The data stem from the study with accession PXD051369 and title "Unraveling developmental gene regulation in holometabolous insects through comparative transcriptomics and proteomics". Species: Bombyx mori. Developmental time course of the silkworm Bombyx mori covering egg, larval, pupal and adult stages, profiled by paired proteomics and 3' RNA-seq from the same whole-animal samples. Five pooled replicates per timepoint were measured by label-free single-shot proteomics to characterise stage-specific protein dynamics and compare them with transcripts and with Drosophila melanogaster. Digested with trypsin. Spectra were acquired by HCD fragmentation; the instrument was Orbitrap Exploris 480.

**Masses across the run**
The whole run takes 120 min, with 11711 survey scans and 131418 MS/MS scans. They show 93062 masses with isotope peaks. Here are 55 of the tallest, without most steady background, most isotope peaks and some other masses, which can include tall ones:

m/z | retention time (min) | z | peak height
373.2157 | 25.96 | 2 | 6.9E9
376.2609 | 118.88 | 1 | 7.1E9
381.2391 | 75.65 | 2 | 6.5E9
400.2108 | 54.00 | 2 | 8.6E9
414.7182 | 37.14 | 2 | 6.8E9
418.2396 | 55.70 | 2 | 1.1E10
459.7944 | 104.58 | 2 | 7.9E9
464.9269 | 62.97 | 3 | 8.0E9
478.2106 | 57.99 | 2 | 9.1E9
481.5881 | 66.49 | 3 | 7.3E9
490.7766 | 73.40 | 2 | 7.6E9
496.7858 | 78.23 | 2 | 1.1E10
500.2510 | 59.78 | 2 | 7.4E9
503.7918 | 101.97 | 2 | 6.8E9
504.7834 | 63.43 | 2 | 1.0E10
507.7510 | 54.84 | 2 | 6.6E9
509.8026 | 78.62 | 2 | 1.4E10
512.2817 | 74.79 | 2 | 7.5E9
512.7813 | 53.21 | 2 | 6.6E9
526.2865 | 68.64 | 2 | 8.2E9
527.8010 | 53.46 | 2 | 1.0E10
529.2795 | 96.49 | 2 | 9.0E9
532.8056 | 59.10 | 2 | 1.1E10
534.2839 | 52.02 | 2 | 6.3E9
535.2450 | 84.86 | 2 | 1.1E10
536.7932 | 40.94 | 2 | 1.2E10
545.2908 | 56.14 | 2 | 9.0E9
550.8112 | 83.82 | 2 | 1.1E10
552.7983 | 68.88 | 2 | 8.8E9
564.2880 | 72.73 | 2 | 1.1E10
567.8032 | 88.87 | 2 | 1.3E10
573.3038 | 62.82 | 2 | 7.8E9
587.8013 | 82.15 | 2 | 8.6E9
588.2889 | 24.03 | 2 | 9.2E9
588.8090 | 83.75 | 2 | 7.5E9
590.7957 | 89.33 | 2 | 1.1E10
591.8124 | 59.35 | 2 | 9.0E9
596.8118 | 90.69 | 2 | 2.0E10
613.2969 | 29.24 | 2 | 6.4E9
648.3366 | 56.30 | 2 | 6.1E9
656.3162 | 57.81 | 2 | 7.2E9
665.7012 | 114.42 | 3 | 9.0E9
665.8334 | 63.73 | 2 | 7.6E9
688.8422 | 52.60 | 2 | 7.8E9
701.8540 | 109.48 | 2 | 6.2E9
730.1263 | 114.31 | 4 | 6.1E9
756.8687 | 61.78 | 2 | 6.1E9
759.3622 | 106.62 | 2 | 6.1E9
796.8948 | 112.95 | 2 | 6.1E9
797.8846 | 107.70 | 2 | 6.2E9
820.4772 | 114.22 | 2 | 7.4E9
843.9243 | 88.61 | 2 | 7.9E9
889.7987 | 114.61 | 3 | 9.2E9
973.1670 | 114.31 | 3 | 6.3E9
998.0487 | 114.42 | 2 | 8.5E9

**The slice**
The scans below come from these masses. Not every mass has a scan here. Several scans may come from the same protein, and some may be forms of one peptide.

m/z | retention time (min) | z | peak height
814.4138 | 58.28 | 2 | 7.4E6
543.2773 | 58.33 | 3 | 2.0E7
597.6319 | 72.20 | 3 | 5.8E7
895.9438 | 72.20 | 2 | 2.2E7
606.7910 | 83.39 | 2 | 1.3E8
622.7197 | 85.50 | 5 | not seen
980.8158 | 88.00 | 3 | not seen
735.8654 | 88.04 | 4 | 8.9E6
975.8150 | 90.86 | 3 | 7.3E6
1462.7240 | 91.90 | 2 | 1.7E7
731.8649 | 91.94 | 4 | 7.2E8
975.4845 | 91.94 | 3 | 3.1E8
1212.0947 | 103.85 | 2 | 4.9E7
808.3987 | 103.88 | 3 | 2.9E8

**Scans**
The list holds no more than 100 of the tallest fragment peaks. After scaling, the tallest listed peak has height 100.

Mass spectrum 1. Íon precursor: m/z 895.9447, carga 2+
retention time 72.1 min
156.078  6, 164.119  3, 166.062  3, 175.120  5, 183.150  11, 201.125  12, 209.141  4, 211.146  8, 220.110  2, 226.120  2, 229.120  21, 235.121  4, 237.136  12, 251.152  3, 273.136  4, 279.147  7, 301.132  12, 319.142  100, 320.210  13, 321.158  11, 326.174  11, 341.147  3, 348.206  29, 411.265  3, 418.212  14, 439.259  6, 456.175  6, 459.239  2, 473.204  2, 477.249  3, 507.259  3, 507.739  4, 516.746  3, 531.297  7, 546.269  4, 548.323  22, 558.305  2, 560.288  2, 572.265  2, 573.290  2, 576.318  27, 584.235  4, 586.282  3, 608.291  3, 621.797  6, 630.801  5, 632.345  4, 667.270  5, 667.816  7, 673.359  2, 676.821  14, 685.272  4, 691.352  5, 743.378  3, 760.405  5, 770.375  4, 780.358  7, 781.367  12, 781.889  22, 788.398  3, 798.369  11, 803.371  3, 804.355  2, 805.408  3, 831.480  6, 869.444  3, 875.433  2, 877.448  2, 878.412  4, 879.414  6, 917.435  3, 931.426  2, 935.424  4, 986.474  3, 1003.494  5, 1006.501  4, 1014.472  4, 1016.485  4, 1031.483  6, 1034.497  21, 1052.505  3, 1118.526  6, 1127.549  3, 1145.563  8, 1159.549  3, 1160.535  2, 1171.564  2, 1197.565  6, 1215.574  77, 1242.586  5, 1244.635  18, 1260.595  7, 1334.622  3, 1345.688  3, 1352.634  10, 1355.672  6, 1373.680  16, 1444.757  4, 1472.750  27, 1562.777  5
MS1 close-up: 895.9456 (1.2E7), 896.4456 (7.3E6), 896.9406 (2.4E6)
Call: VEPLHPDQDQTLVHY (prob. 99%)
Protein: Vitellogenin (VG, Q27309)
Peaks accounted for: 183.150: PL-28 internal, 201.125: a2, 209.141: VH-28 internal, 211.146: PL internal, 229.120: b2, 235.121: HP internal, 237.136: VH internal, 251.152: LH internal, 301.132: y2-18, 319.142: y2, 326.174: b3, 341.147: PDQ internal, 348.206: PLH internal, 411.265: a4, 418.212: y3, 439.259: b4, 456.175: PDQD internal, 473.204: QDQT internal, 477.249: EPLH internal, 507.739: b9-17^2+, 531.297: y4, 548.323: a5, 558.305: b5-18, 560.288: PLHPD internal, 576.318: b5, 584.235: PDQDQ internal, 608.291: y10^2+, 621.797: b11-18^2+, 630.801: b11^2+, 632.345: y5, 667.816: y11-18^2+, 676.821: y11^2+, 743.378: y6-17, 760.405: y6, 781.889: y13^2+, 788.398: b7, 805.408: b14^2+, 875.433: y7, 986.474: y8-17, 1003.494: y8, 1031.483: b9, 1118.526: y9, 1159.549: b10, 1197.565: y10-18, 1215.574: y10, 1242.586: b11-18, 1260.595: b11, 1334.622: y11-18, 1345.688: a12, 1352.634: y11, 1355.672: b12-18, 1373.680: b12, 1444.757: a13, 1472.750: b13, 1562.777: y13

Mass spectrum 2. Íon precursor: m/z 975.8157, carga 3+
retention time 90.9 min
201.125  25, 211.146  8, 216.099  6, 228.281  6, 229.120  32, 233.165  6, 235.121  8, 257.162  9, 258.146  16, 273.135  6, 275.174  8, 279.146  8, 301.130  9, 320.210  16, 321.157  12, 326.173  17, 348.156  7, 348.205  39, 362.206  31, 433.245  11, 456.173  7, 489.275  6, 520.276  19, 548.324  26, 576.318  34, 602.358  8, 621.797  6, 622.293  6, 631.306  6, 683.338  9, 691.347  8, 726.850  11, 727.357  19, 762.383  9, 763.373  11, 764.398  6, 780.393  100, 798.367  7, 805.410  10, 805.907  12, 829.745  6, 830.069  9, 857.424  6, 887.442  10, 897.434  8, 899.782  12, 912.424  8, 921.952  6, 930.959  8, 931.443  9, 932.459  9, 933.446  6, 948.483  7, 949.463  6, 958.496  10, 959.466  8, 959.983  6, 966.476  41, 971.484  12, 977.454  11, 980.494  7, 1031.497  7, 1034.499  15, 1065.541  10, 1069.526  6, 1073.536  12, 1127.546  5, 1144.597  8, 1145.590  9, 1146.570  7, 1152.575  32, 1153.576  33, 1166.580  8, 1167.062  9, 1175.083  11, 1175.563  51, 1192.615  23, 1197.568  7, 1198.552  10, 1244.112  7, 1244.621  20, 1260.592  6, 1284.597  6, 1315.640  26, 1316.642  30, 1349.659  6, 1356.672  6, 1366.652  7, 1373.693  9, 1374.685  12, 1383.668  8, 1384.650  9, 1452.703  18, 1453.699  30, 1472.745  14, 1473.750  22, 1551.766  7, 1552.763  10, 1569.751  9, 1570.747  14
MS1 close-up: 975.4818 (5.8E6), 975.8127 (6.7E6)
Against scan 1, this peptide measures about 1134.55 Da heavier. Shared peaks include that scan's b2, b3, b5 and b9. Shifted by that mass, divided by the ion's charge: that scan's y10^2+ to 1175.563 (y20^2+ here), y11^2+ to 1244.112 (y21^2+ here).
Call: VEPLHPDQDQ[Deamidated]TLVHYSVWPYSASQK (prob. 60%); VEPLHPDQ[Deamidated]DQTLVHYSVWPYSASQK (prob. 10%)
Protein: Vitellogenin (VG, Q27309), if the peptide is right
Fragments explained for the first candidate: 201.125: a2, 211.146: PL internal, 216.099: SQ internal, 229.120: b2, 235.121: HP internal, 257.162: y2-18, 258.146: y2-17, 273.135: HY-28 internal, 275.174: y2, 301.130: HY internal, 326.173: b3, 348.156: PYS internal, 348.205: PLH internal, 362.206: y3, 433.245: y4, 456.173: PDQD internal, 520.276: y5, 548.324: a5, 576.318: b5, 622.293: b11-18^2+, 631.306: b11^2+, 683.338: y6, 726.850: y12^2+, 727.357: y12^2+ 13C, 762.383: y7-18, 763.373: y7-17, 780.393: y7, 805.907: b14^2+, 887.442: b15^2+, 899.782: y23^3+, 921.952: b16-18^2+, 930.959: b16^2+, 948.483: y8-18, 949.463: y8-17, 966.476: y8, 971.484: b17-18^2+, 980.494: b17^2+, 1031.497: b9, 1065.541: y9, 1069.526: y18^2+, 1073.536: b18^2+, 1152.575: y10, 1153.576: y10 13C, 1167.062: y20-17^2+, 1175.563: y20^2+, 1244.112: y21^2+, 1315.640: y11, 1316.642: y11 13C, 1356.672: b12-18, 1374.685: b12, 1452.703: y12, 1453.699: y12 13C, 1473.750: b13, 1551.766: y13, 1552.763: y13 13C

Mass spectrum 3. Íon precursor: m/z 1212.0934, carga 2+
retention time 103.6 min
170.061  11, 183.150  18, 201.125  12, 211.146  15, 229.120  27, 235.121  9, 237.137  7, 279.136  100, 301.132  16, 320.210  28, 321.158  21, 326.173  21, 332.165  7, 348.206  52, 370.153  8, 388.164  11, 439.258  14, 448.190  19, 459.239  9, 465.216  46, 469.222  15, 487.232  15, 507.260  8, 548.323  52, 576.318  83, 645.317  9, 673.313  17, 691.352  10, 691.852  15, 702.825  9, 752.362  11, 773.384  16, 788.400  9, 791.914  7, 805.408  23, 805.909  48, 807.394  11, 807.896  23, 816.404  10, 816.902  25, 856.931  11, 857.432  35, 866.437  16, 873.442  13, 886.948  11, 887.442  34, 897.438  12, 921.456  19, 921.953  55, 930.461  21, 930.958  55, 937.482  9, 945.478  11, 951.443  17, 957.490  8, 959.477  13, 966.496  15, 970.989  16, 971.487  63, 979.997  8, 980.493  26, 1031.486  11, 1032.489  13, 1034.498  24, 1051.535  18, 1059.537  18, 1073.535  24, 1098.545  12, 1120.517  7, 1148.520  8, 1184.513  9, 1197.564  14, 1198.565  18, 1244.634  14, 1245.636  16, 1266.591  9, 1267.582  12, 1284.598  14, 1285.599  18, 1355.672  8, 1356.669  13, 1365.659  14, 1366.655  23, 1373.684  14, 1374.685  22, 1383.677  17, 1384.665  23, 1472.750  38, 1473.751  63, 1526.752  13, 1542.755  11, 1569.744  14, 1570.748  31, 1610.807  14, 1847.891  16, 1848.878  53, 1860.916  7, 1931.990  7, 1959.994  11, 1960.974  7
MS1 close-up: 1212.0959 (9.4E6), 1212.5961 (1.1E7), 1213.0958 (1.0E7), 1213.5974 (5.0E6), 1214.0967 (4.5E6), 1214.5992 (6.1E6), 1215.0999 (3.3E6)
Against scan 1, the neutral mass is about 632.30 Da heavier. The peaks in common include scan 1's b3, b4, b5, b7, b9, b12, b13 and b14^2+. Moved by the same mass: scan 1's y2 to 951.443 (y7 here).
Call: VEPLHPDQDQTLVHYSVWPY (prob. 99%)
Protein: Vitellogenin (VG, Q27309)
Peaks accounted for: 201.125: a2, 229.120: b2, 279.136: y2, 326.173: b3, 348.206: PLH internal, 370.153: HYS-18 internal, 388.164: HYS internal, 439.258: b4, 465.216: y3, 487.232: VHYS internal, 548.323: a5, 576.318: b5, 788.400: b7, 805.408: b14^2+, 886.948: b15^2+, 921.456: b16-18^2+, 930.461: b16^2+, 951.443: y7, 970.989: b17-18^2+, 979.997: b17^2+, 1031.486: b9, 1032.489: b9 13C, 1355.672: b12-18, 1356.669: b12-18 13C, 1373.684: b12, 1374.685: y11-18, 1472.750: b13, 1473.751: b13 13C

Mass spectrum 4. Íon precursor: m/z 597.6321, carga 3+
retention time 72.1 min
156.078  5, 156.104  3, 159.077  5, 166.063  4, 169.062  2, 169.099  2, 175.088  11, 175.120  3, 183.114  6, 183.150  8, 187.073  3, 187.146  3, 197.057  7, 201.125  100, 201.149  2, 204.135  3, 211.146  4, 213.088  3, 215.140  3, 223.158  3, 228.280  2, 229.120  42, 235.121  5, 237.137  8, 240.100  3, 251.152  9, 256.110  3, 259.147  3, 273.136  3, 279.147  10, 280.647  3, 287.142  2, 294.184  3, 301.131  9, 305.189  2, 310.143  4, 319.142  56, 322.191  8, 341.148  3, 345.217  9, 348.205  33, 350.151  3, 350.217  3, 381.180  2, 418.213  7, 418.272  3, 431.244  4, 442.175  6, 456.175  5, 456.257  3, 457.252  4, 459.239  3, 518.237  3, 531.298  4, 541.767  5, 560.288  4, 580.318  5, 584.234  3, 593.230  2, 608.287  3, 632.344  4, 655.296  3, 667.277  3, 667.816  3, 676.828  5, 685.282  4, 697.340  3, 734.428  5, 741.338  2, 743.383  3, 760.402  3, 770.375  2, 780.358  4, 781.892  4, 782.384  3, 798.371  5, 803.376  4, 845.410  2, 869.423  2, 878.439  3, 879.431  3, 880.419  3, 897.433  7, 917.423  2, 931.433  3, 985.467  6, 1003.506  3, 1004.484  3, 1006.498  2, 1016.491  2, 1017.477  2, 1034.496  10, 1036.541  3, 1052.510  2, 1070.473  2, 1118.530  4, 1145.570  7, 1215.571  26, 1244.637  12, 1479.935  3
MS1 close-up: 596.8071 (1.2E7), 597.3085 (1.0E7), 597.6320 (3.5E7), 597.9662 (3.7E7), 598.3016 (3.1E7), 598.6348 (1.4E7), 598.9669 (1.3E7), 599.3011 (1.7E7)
The same neutral mass as scan 1, in a different charge state and at about the same time. Recurring here: scan 1's y5, y6, y8, y9, y10, y10^2+, y11^2+ and y13^2+.
Call: VEPLHPDQDQTLVHY (prob. 99%)
Protein: Vitellogenin (VG, Q27309)
Peaks accounted for: 183.150: PL-28 internal, 187.146: TL-28 internal, 201.125: a2, 211.146: PL internal, 213.088: PD internal, 215.140: TL internal, 223.158: LH-28 internal, 229.120: b2, 235.121: HP internal, 237.137: VH internal, 251.152: LH internal, 301.131: y2-18, 319.142: y2, 341.148: PDQ internal, 348.205: PLH internal, 350.151: HPD internal, 418.213: y3, 456.175: PDQD internal, 531.298: y4, 560.288: PLHPD internal, 584.234: PDQDQ internal, 608.287: y10^2+, 632.344: y5, 667.816: y11-18^2+, 676.828: y11^2+, 685.282: PDQDQT internal, 743.383: y6-17, 760.402: y6, 770.375: b7-18, 781.892: y13^2+, 985.467: y8-18, 1003.506: y8, 1118.530: y9, 1215.571: y10

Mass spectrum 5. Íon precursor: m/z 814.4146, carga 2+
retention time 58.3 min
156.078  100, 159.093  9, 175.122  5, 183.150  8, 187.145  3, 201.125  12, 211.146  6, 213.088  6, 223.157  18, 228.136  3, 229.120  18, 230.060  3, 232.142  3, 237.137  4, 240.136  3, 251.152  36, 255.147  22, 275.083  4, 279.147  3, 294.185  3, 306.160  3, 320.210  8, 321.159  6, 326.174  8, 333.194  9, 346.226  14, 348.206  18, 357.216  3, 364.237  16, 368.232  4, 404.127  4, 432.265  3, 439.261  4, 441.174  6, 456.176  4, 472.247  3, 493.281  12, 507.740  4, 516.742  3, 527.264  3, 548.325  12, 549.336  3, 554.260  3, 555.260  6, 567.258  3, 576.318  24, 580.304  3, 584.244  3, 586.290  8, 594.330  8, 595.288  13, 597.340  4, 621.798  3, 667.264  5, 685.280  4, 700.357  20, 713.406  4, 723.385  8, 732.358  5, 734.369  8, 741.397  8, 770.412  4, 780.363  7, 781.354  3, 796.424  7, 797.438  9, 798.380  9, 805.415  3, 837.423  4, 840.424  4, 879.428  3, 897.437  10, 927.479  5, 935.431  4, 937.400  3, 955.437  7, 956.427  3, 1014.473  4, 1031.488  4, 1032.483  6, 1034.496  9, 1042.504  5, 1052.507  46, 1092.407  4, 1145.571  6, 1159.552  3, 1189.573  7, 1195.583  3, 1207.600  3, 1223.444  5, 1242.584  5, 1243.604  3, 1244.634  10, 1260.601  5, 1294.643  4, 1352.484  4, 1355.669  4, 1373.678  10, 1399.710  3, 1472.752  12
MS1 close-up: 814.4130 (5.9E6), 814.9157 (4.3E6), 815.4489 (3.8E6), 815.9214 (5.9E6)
Relative to scan 4, this peptide measures about 163.06 Da lighter. Shared peaks include scan 4's b2. Moved by the same mass: scan 4's y2 to 156.078 (y1 here), y3 to 255.147 (y2 here), y4 to 368.232 (y3 here), y6 to 597.340 (y5 here), y10 to 1052.507 (y9 here).
Call: VEPLHPDQDQTLVH (prob. 99%)
Protein: Vitellogenin (VG, Q27309)
Peaks accounted for: 156.078: y1, 183.150: PL-28 internal, 201.125: a2, 211.146: PL internal, 213.088: PD internal, 223.157: LH-28 internal, 229.120: b2, 237.137: y2-18, 251.152: LH internal, 255.147: y2, 326.174: b3, 348.206: PLH internal, 368.232: y3, 439.261: b4, 456.176: PDQD internal, 548.325: a5, 576.318: b5, 595.288: y10^2+, 597.340: y5, 621.798: b11-18^2+, 685.280: PDQDQT internal, 700.357: y12^2+, 805.415: p-18^2+, 840.424: y7, 1031.488: b9, 1034.496: y9-18, 1052.507: y9, 1159.552: b10, 1189.573: y10, 1242.584: b11-18, 1260.601: b11, 1355.669: b12-18, 1373.678: b12, 1399.710: y12, 1472.752: b13

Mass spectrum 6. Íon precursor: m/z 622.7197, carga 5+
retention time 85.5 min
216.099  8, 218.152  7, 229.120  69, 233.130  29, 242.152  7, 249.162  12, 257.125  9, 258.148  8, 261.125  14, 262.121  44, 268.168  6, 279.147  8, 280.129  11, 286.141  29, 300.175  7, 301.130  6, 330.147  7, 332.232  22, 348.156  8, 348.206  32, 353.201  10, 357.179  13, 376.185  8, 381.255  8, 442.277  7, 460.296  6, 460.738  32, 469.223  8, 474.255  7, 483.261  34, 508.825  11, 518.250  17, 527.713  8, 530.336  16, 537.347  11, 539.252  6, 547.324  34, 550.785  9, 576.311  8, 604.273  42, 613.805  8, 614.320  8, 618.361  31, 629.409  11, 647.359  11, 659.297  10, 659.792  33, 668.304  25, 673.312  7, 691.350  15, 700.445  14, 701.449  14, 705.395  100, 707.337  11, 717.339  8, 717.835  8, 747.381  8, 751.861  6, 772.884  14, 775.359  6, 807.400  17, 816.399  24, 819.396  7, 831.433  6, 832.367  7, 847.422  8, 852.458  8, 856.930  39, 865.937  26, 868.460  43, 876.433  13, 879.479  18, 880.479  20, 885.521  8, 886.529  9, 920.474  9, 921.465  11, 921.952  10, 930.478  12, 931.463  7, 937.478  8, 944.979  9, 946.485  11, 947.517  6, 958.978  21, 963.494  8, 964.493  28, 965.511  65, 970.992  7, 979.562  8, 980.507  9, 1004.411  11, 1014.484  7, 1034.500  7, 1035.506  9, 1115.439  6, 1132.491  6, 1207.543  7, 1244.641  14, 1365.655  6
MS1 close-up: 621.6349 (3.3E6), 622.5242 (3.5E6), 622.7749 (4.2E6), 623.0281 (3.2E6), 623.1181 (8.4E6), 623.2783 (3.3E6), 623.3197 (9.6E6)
Call: VEPLHPDQDQTLVHYSVWPYSASQK[Carbamidomethyl]K (prob. 35%)
Protein: Vitellogenin (VG, Q27309), if the peptide is right
Peaks accounted for: 229.120: b2, 330.147: PYS-18 internal, 332.232: y2, 348.156: PYS internal, 348.206: PLH internal, 353.201: y6^2+, 442.277: y3-18, 460.296: y3, 474.255: y8-18^2+, 483.261: y8^2+, 547.324: y4, 618.361: y5, 705.395: y6, 868.460: y7, 921.952: b16-17^2+, 965.511: y8, 970.992: b17-18^2+

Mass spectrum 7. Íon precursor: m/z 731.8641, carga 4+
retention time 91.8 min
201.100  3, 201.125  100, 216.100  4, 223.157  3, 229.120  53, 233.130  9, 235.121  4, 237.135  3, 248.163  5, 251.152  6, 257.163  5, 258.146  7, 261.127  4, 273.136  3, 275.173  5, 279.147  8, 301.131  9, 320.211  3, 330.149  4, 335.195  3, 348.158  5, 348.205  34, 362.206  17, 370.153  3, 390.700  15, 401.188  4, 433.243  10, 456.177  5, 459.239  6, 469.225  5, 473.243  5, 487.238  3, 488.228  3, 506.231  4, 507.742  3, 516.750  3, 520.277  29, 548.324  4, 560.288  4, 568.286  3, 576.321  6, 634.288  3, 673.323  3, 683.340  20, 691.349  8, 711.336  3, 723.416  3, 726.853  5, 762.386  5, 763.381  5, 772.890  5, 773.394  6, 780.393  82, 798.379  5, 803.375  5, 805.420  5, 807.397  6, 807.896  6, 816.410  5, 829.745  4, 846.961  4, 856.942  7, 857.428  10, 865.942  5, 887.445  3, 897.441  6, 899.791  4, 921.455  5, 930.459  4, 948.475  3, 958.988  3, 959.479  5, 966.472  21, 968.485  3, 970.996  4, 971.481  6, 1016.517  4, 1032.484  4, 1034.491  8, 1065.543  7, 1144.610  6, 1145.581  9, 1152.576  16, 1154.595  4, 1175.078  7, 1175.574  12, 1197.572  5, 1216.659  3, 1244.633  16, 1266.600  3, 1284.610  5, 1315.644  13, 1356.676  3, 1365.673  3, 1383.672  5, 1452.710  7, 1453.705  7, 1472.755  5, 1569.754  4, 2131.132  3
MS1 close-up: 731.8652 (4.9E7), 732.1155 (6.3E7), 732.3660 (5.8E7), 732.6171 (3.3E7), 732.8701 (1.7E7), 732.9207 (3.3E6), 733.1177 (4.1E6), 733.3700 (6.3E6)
Compared with scan 3, this peptide measures about 501.26 Da heavier. Recurring here: scan 3's b2, b5, b13 and b16^2+. Shifted by that mass: scan 3's y2 to 780.393 (y7 here), y3 to 966.472 (y8 here), y7 to 1452.710 (y12 here).
Call: VEPLHPDQDQTLVHYSVWPYSASQK (prob. 99%)
Protein: Vitellogenin (VG, Q27309)
Peaks accounted for: 201.125: a2, 216.100: SQ internal, 223.157: LH-28 internal, 229.120: b2, 233.130: PY-28 internal, 235.121: HP internal, 237.135: VH internal, 251.152: LH internal, 257.163: y2-18, 258.146: y2-17, 261.127: PY internal, 273.136: HY-28 internal, 275.173: y2, 301.131: HY internal, 330.149: PYS-18 internal, 348.158: PYS internal, 348.205: PLH internal, 362.206: y3, 390.700: y7^2+, 433.243: y4, 456.177: PDQD internal, 506.231: PYSAS internal, 520.277: y5, 548.324: a5, 560.288: PLHPD internal, 576.321: b5, 634.288: PYSASQ internal, 683.340: y6, 726.853: y12^2+, 762.386: y7-18, 780.393: y7, 921.455: b16-18^2+, 930.459: b16^2+, 966.472: y8, 971.481: b17-17^2+, 1065.543: y9, 1152.576: y10, 1175.078: y20^2+, 1175.574: y20^2+ 13C, 1315.644: y11, 1452.710: y12, 1453.705: y12 13C, 1472.755: b13

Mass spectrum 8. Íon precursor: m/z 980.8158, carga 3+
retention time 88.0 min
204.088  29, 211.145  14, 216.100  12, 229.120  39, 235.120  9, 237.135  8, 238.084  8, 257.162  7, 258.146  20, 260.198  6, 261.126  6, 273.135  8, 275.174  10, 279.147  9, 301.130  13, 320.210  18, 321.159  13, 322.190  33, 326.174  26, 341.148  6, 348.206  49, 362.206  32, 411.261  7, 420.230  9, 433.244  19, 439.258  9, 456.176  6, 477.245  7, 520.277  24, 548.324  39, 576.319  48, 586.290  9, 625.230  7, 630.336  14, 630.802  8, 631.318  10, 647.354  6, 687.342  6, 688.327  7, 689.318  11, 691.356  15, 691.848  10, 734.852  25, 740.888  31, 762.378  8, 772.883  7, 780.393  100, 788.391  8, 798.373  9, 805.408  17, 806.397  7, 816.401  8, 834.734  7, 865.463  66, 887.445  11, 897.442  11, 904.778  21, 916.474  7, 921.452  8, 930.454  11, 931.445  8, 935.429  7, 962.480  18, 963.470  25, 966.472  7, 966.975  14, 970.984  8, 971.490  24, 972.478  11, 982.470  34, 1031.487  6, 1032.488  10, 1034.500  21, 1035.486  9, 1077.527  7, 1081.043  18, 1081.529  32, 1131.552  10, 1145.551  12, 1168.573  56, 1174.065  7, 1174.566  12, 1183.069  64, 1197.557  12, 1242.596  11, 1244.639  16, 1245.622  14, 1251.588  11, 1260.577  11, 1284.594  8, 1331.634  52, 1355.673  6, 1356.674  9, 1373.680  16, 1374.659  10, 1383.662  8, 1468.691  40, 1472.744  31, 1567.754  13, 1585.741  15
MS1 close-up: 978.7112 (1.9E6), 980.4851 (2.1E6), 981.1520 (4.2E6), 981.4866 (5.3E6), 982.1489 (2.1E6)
Against scan 7, this peptide measures about 16.00 Da heavier. The peaks in common include that scan's b5, b13, b16^2+, y2, y3, y4, y5 and y7. Moved by the same mass: scan 7's y8 to 982.470, y9 to 1081.529, y10 to 1168.573, y11 to 1331.634, y12 to 1468.691.
Call: VEPLHPDQDQTLVHYSVW[Oxidation]PYSASQK (prob. 75%)
Protein: Vitellogenin (VG, Q27309), if the peptide is right
Peaks accounted for: 211.145: PL internal, 216.100: SQ internal, 229.120: b2, 235.120: HP internal, 237.135: VH internal, 257.162: y2-18, 258.146: y2-17, 261.126: PY internal, 273.135: HY-28 internal, 275.174: y2, 301.130: HY internal, 326.174: b3, 341.148: PDQ internal, 348.206: PLH internal, 362.206: y3, 411.261: a4, 433.244: y4, 439.258: b4, 456.176: PDQD internal, 520.277: y5, 548.324: a5, 576.319: b5, 630.802: b11^2+, 687.342: b12^2+, 734.852: y12^2+, 762.378: y7-18, 780.393: y7, 788.391: b7, 805.408: b14^2+, 904.778: y23^3+, 921.452: b16-18^2+, 930.454: b16^2+, 970.984: b17-18^2+, 982.470: y8, 1031.487: b9, 1081.529: y9, 1168.573: y10, 1174.065: y20-18^2+, 1174.566: y20-18^2+ 13C, 1183.069: y20^2+, 1242.596: b11-18, 1251.588: y21^2+, 1331.634: y11, 1355.673: b12-18, 1356.674: y23^2+, 1373.680: b12, 1468.691: y12, 1472.744: b13, 1567.754: y13

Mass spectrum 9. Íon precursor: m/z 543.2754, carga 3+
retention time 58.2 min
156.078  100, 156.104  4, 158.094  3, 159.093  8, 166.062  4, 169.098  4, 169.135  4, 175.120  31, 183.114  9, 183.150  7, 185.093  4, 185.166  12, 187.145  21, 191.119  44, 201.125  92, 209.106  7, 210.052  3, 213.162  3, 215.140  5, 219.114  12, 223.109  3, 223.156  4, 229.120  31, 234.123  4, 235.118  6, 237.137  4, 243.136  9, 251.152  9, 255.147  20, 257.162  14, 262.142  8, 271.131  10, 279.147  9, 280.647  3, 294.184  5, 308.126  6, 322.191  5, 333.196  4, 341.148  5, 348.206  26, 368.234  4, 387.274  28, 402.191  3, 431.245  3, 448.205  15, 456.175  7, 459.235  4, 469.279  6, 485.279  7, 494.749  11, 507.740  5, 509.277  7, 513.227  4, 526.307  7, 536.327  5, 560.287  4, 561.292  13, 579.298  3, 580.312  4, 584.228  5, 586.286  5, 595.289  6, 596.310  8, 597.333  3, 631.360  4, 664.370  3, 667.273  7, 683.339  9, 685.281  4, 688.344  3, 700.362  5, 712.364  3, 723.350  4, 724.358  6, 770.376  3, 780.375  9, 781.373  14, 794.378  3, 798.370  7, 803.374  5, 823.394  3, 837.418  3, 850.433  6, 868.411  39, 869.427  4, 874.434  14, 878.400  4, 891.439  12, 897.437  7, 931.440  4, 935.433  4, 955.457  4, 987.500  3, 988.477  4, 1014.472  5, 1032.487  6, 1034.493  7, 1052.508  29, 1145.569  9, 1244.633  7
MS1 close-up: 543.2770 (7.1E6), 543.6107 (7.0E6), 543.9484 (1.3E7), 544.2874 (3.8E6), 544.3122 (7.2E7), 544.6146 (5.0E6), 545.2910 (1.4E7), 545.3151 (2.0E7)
The same neutral mass as scan 5, in a different charge state and at about the same time. The peaks in common include that scan's b2, y1, y2, y3, y5, y9, y10^2+ and y12^2+.
Call: VEPLHPDQDQTLVH (prob. 99%)
Protein: Vitellogenin (VG, Q27309)
Peaks accounted for: 156.078: y1, 201.125: a2, 229.120: b2, 237.137: y2-18, 255.147: y2, 341.148: PDQ internal, 348.206: PLH internal, 368.234: y3, 456.175: PDQD internal, 469.279: y4, 507.740: b9-17^2+, 560.287: PLHPD internal, 580.312: y5-17, 586.286: y10-18^2+, 595.289: y10^2+, 597.333: y5, 685.281: PDQDQT internal, 688.344: PLHPDQ internal, 700.362: y12^2+, 712.364: y6, 823.394: y7-17, 955.457: y8, 1014.472: b9-17, 1034.493: y9-18, 1052.508: y9

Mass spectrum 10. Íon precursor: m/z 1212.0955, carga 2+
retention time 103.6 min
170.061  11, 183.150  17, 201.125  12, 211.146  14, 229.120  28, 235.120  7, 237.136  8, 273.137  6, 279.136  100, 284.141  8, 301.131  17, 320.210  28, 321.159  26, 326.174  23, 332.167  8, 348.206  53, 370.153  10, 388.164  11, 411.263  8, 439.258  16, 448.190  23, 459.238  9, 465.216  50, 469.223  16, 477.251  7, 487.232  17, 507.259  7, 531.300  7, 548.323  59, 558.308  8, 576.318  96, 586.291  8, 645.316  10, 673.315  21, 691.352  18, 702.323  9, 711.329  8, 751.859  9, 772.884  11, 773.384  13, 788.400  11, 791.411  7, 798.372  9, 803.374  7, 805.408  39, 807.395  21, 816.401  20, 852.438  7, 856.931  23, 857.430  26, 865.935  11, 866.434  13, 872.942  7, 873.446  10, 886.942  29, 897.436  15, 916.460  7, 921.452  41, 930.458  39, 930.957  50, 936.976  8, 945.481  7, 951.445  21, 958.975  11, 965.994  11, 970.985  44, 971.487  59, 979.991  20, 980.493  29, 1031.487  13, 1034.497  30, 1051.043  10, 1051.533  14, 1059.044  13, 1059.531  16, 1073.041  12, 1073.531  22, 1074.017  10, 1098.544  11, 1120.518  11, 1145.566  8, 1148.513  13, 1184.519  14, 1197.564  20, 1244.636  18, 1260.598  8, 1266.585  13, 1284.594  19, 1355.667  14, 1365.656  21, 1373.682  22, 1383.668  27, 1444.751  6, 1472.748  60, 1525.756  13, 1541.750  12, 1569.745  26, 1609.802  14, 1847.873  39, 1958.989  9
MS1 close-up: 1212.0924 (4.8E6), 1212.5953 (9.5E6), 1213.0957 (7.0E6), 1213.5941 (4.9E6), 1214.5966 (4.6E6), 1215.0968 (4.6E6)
Same precursor as scan 3 and at about the same time. Shared peaks include that scan's b13, b14^2+, b15^2+, b16^2+, b17^2+, y2, y3 and y7.
Call: VEPLHPDQDQTLVHYSVWPY (prob. 99%)
Protein: Vitellogenin (VG, Q27309)
Peaks accounted for: 183.150: PL-28 internal, 201.125: a2, 211.146: PL internal, 229.120: b2, 235.120: HP internal, 237.136: VH internal, 273.137: HY-28 internal, 279.136: y2, 284.141: WP internal, 301.131: HY internal, 326.174: b3, 348.206: PLH internal, 370.153: HYS-18 internal, 388.164: HYS internal, 411.263: a4, 439.258: b4, 465.216: y3, 477.251: EPLH internal, 487.232: VHYS internal, 548.323: a5, 558.308: b5-18, 576.318: b5, 788.400: b7, 805.408: b14^2+, 886.942: b15^2+, 916.460: b8, 921.452: b16-18^2+, 930.458: b16^2+, 930.957: b16^2+ 13C, 951.445: y7, 970.985: b17-18^2+, 971.487: b17-17^2+, 979.991: b17^2+, 980.493: b17^2+ 13C, 1031.487: b9, 1073.041: b18^2+, 1260.598: b11, 1355.667: b12-18, 1373.682: b12, 1444.751: a13, 1472.748: b13, 1609.802: b14, 1847.873: y15, 1958.989: b17

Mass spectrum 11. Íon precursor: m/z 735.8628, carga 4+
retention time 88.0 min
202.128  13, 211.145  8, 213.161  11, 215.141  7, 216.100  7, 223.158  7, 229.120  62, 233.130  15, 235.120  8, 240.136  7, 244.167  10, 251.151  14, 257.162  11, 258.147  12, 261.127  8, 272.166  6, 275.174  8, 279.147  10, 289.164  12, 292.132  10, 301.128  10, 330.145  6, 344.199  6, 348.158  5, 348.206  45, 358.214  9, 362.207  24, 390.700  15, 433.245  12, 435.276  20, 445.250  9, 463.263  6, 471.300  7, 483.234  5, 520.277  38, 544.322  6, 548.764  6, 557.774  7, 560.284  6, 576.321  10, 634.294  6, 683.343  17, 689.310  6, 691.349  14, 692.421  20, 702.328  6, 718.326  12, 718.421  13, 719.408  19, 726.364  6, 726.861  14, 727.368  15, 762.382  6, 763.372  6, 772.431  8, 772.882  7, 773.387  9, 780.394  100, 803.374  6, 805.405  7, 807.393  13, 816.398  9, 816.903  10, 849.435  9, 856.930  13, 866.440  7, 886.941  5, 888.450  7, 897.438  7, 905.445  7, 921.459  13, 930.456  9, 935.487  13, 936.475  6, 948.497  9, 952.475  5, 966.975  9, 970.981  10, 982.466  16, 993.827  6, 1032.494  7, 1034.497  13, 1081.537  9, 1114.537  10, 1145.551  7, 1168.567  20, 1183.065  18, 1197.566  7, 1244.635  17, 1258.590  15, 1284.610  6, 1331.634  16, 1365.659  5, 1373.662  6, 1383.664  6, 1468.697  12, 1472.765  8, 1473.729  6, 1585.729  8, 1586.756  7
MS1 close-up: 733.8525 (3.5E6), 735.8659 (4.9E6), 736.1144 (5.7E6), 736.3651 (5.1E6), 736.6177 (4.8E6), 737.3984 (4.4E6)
Compared with scan 7, this peptide measures about 15.99 Da heavier. The peaks in common include that scan's b16^2+, y2, y3, y4, y5, y6, y7 and y7^2+. Moved by the same mass: scan 7's y8 to 982.466, y9 to 1081.537, y10 to 1168.567, y11 to 1331.634, y12 to 1468.697.
Call: VEPLHPDQDQTLVHYSVW[Oxidation]PYSASQK (prob. 90%)
Protein: Vitellogenin (VG, Q27309)
Peaks accounted for: 229.120: b2, 257.162: y2-18, 258.147: y2-17, 275.174: y2, 330.145: PYS-18 internal, 344.199: y3-18, 348.158: PYS internal, 348.206: PLH internal, 362.207: y3, 390.700: y7^2+, 433.245: y4, 520.277: y5, 560.284: PLHPD internal, 576.321: b5, 683.343: y6, 762.382: y7-18, 763.372: y7-17, 780.394: y7, 805.405: b14^2+, 886.941: b15^2+, 921.459: b16-18^2+, 930.456: b16^2+, 970.981: b17-18^2+, 982.466: y8, 1081.537: y9, 1168.567: y10, 1183.065: y20^2+, 1331.634: y11, 1373.662: b12, 1468.697: y12, 1472.765: b13

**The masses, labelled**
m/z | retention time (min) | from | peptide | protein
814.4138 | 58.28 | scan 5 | VEPLHPDQDQTLVH | VG
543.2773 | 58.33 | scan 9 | VEPLHPDQDQTLVH | VG
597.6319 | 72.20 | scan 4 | VEPLHPDQDQTLVHY | VG
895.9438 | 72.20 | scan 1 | VEPLHPDQDQTLVHY | VG
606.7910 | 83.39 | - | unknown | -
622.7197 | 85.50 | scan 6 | VEPLHPDQDQTLVHYSVWPYSASQK[Carbamidomethyl]K (only a guess) | VG, if the peptide is right
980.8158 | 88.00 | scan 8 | VEPLHPDQDQTLVHYSVW[Oxidation]PYSASQK (uncertain) | VG, if the peptide is right
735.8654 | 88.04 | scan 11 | VEPLHPDQDQTLVHYSVW[Oxidation]PYSASQK | VG
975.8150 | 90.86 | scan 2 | VEPLHPDQDQ[Deamidated]TLVHYSVWPYSASQK (uncertain) | VG, if the peptide is right
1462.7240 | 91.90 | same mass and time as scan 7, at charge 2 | VEPLHPDQDQTLVHYSVWPYSASQK | VG
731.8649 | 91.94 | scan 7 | VEPLHPDQDQTLVHYSVWPYSASQK | VG
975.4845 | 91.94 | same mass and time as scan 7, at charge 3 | VEPLHPDQDQTLVHYSVWPYSASQK | VG
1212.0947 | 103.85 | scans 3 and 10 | VEPLHPDQDQTLVHYSVWPY | VG
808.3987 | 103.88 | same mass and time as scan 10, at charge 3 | VEPLHPDQDQTLVHYSVWPY | VG

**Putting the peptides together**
- Scans 1, 3, 4, 5, 7, 9, 10 and 11: 4 peptides of Vitellogenin (VG, Q27309). These scans cover residues 1033-1057 of its 1782 residues. Scans 2, 6 and 8 may belong here too.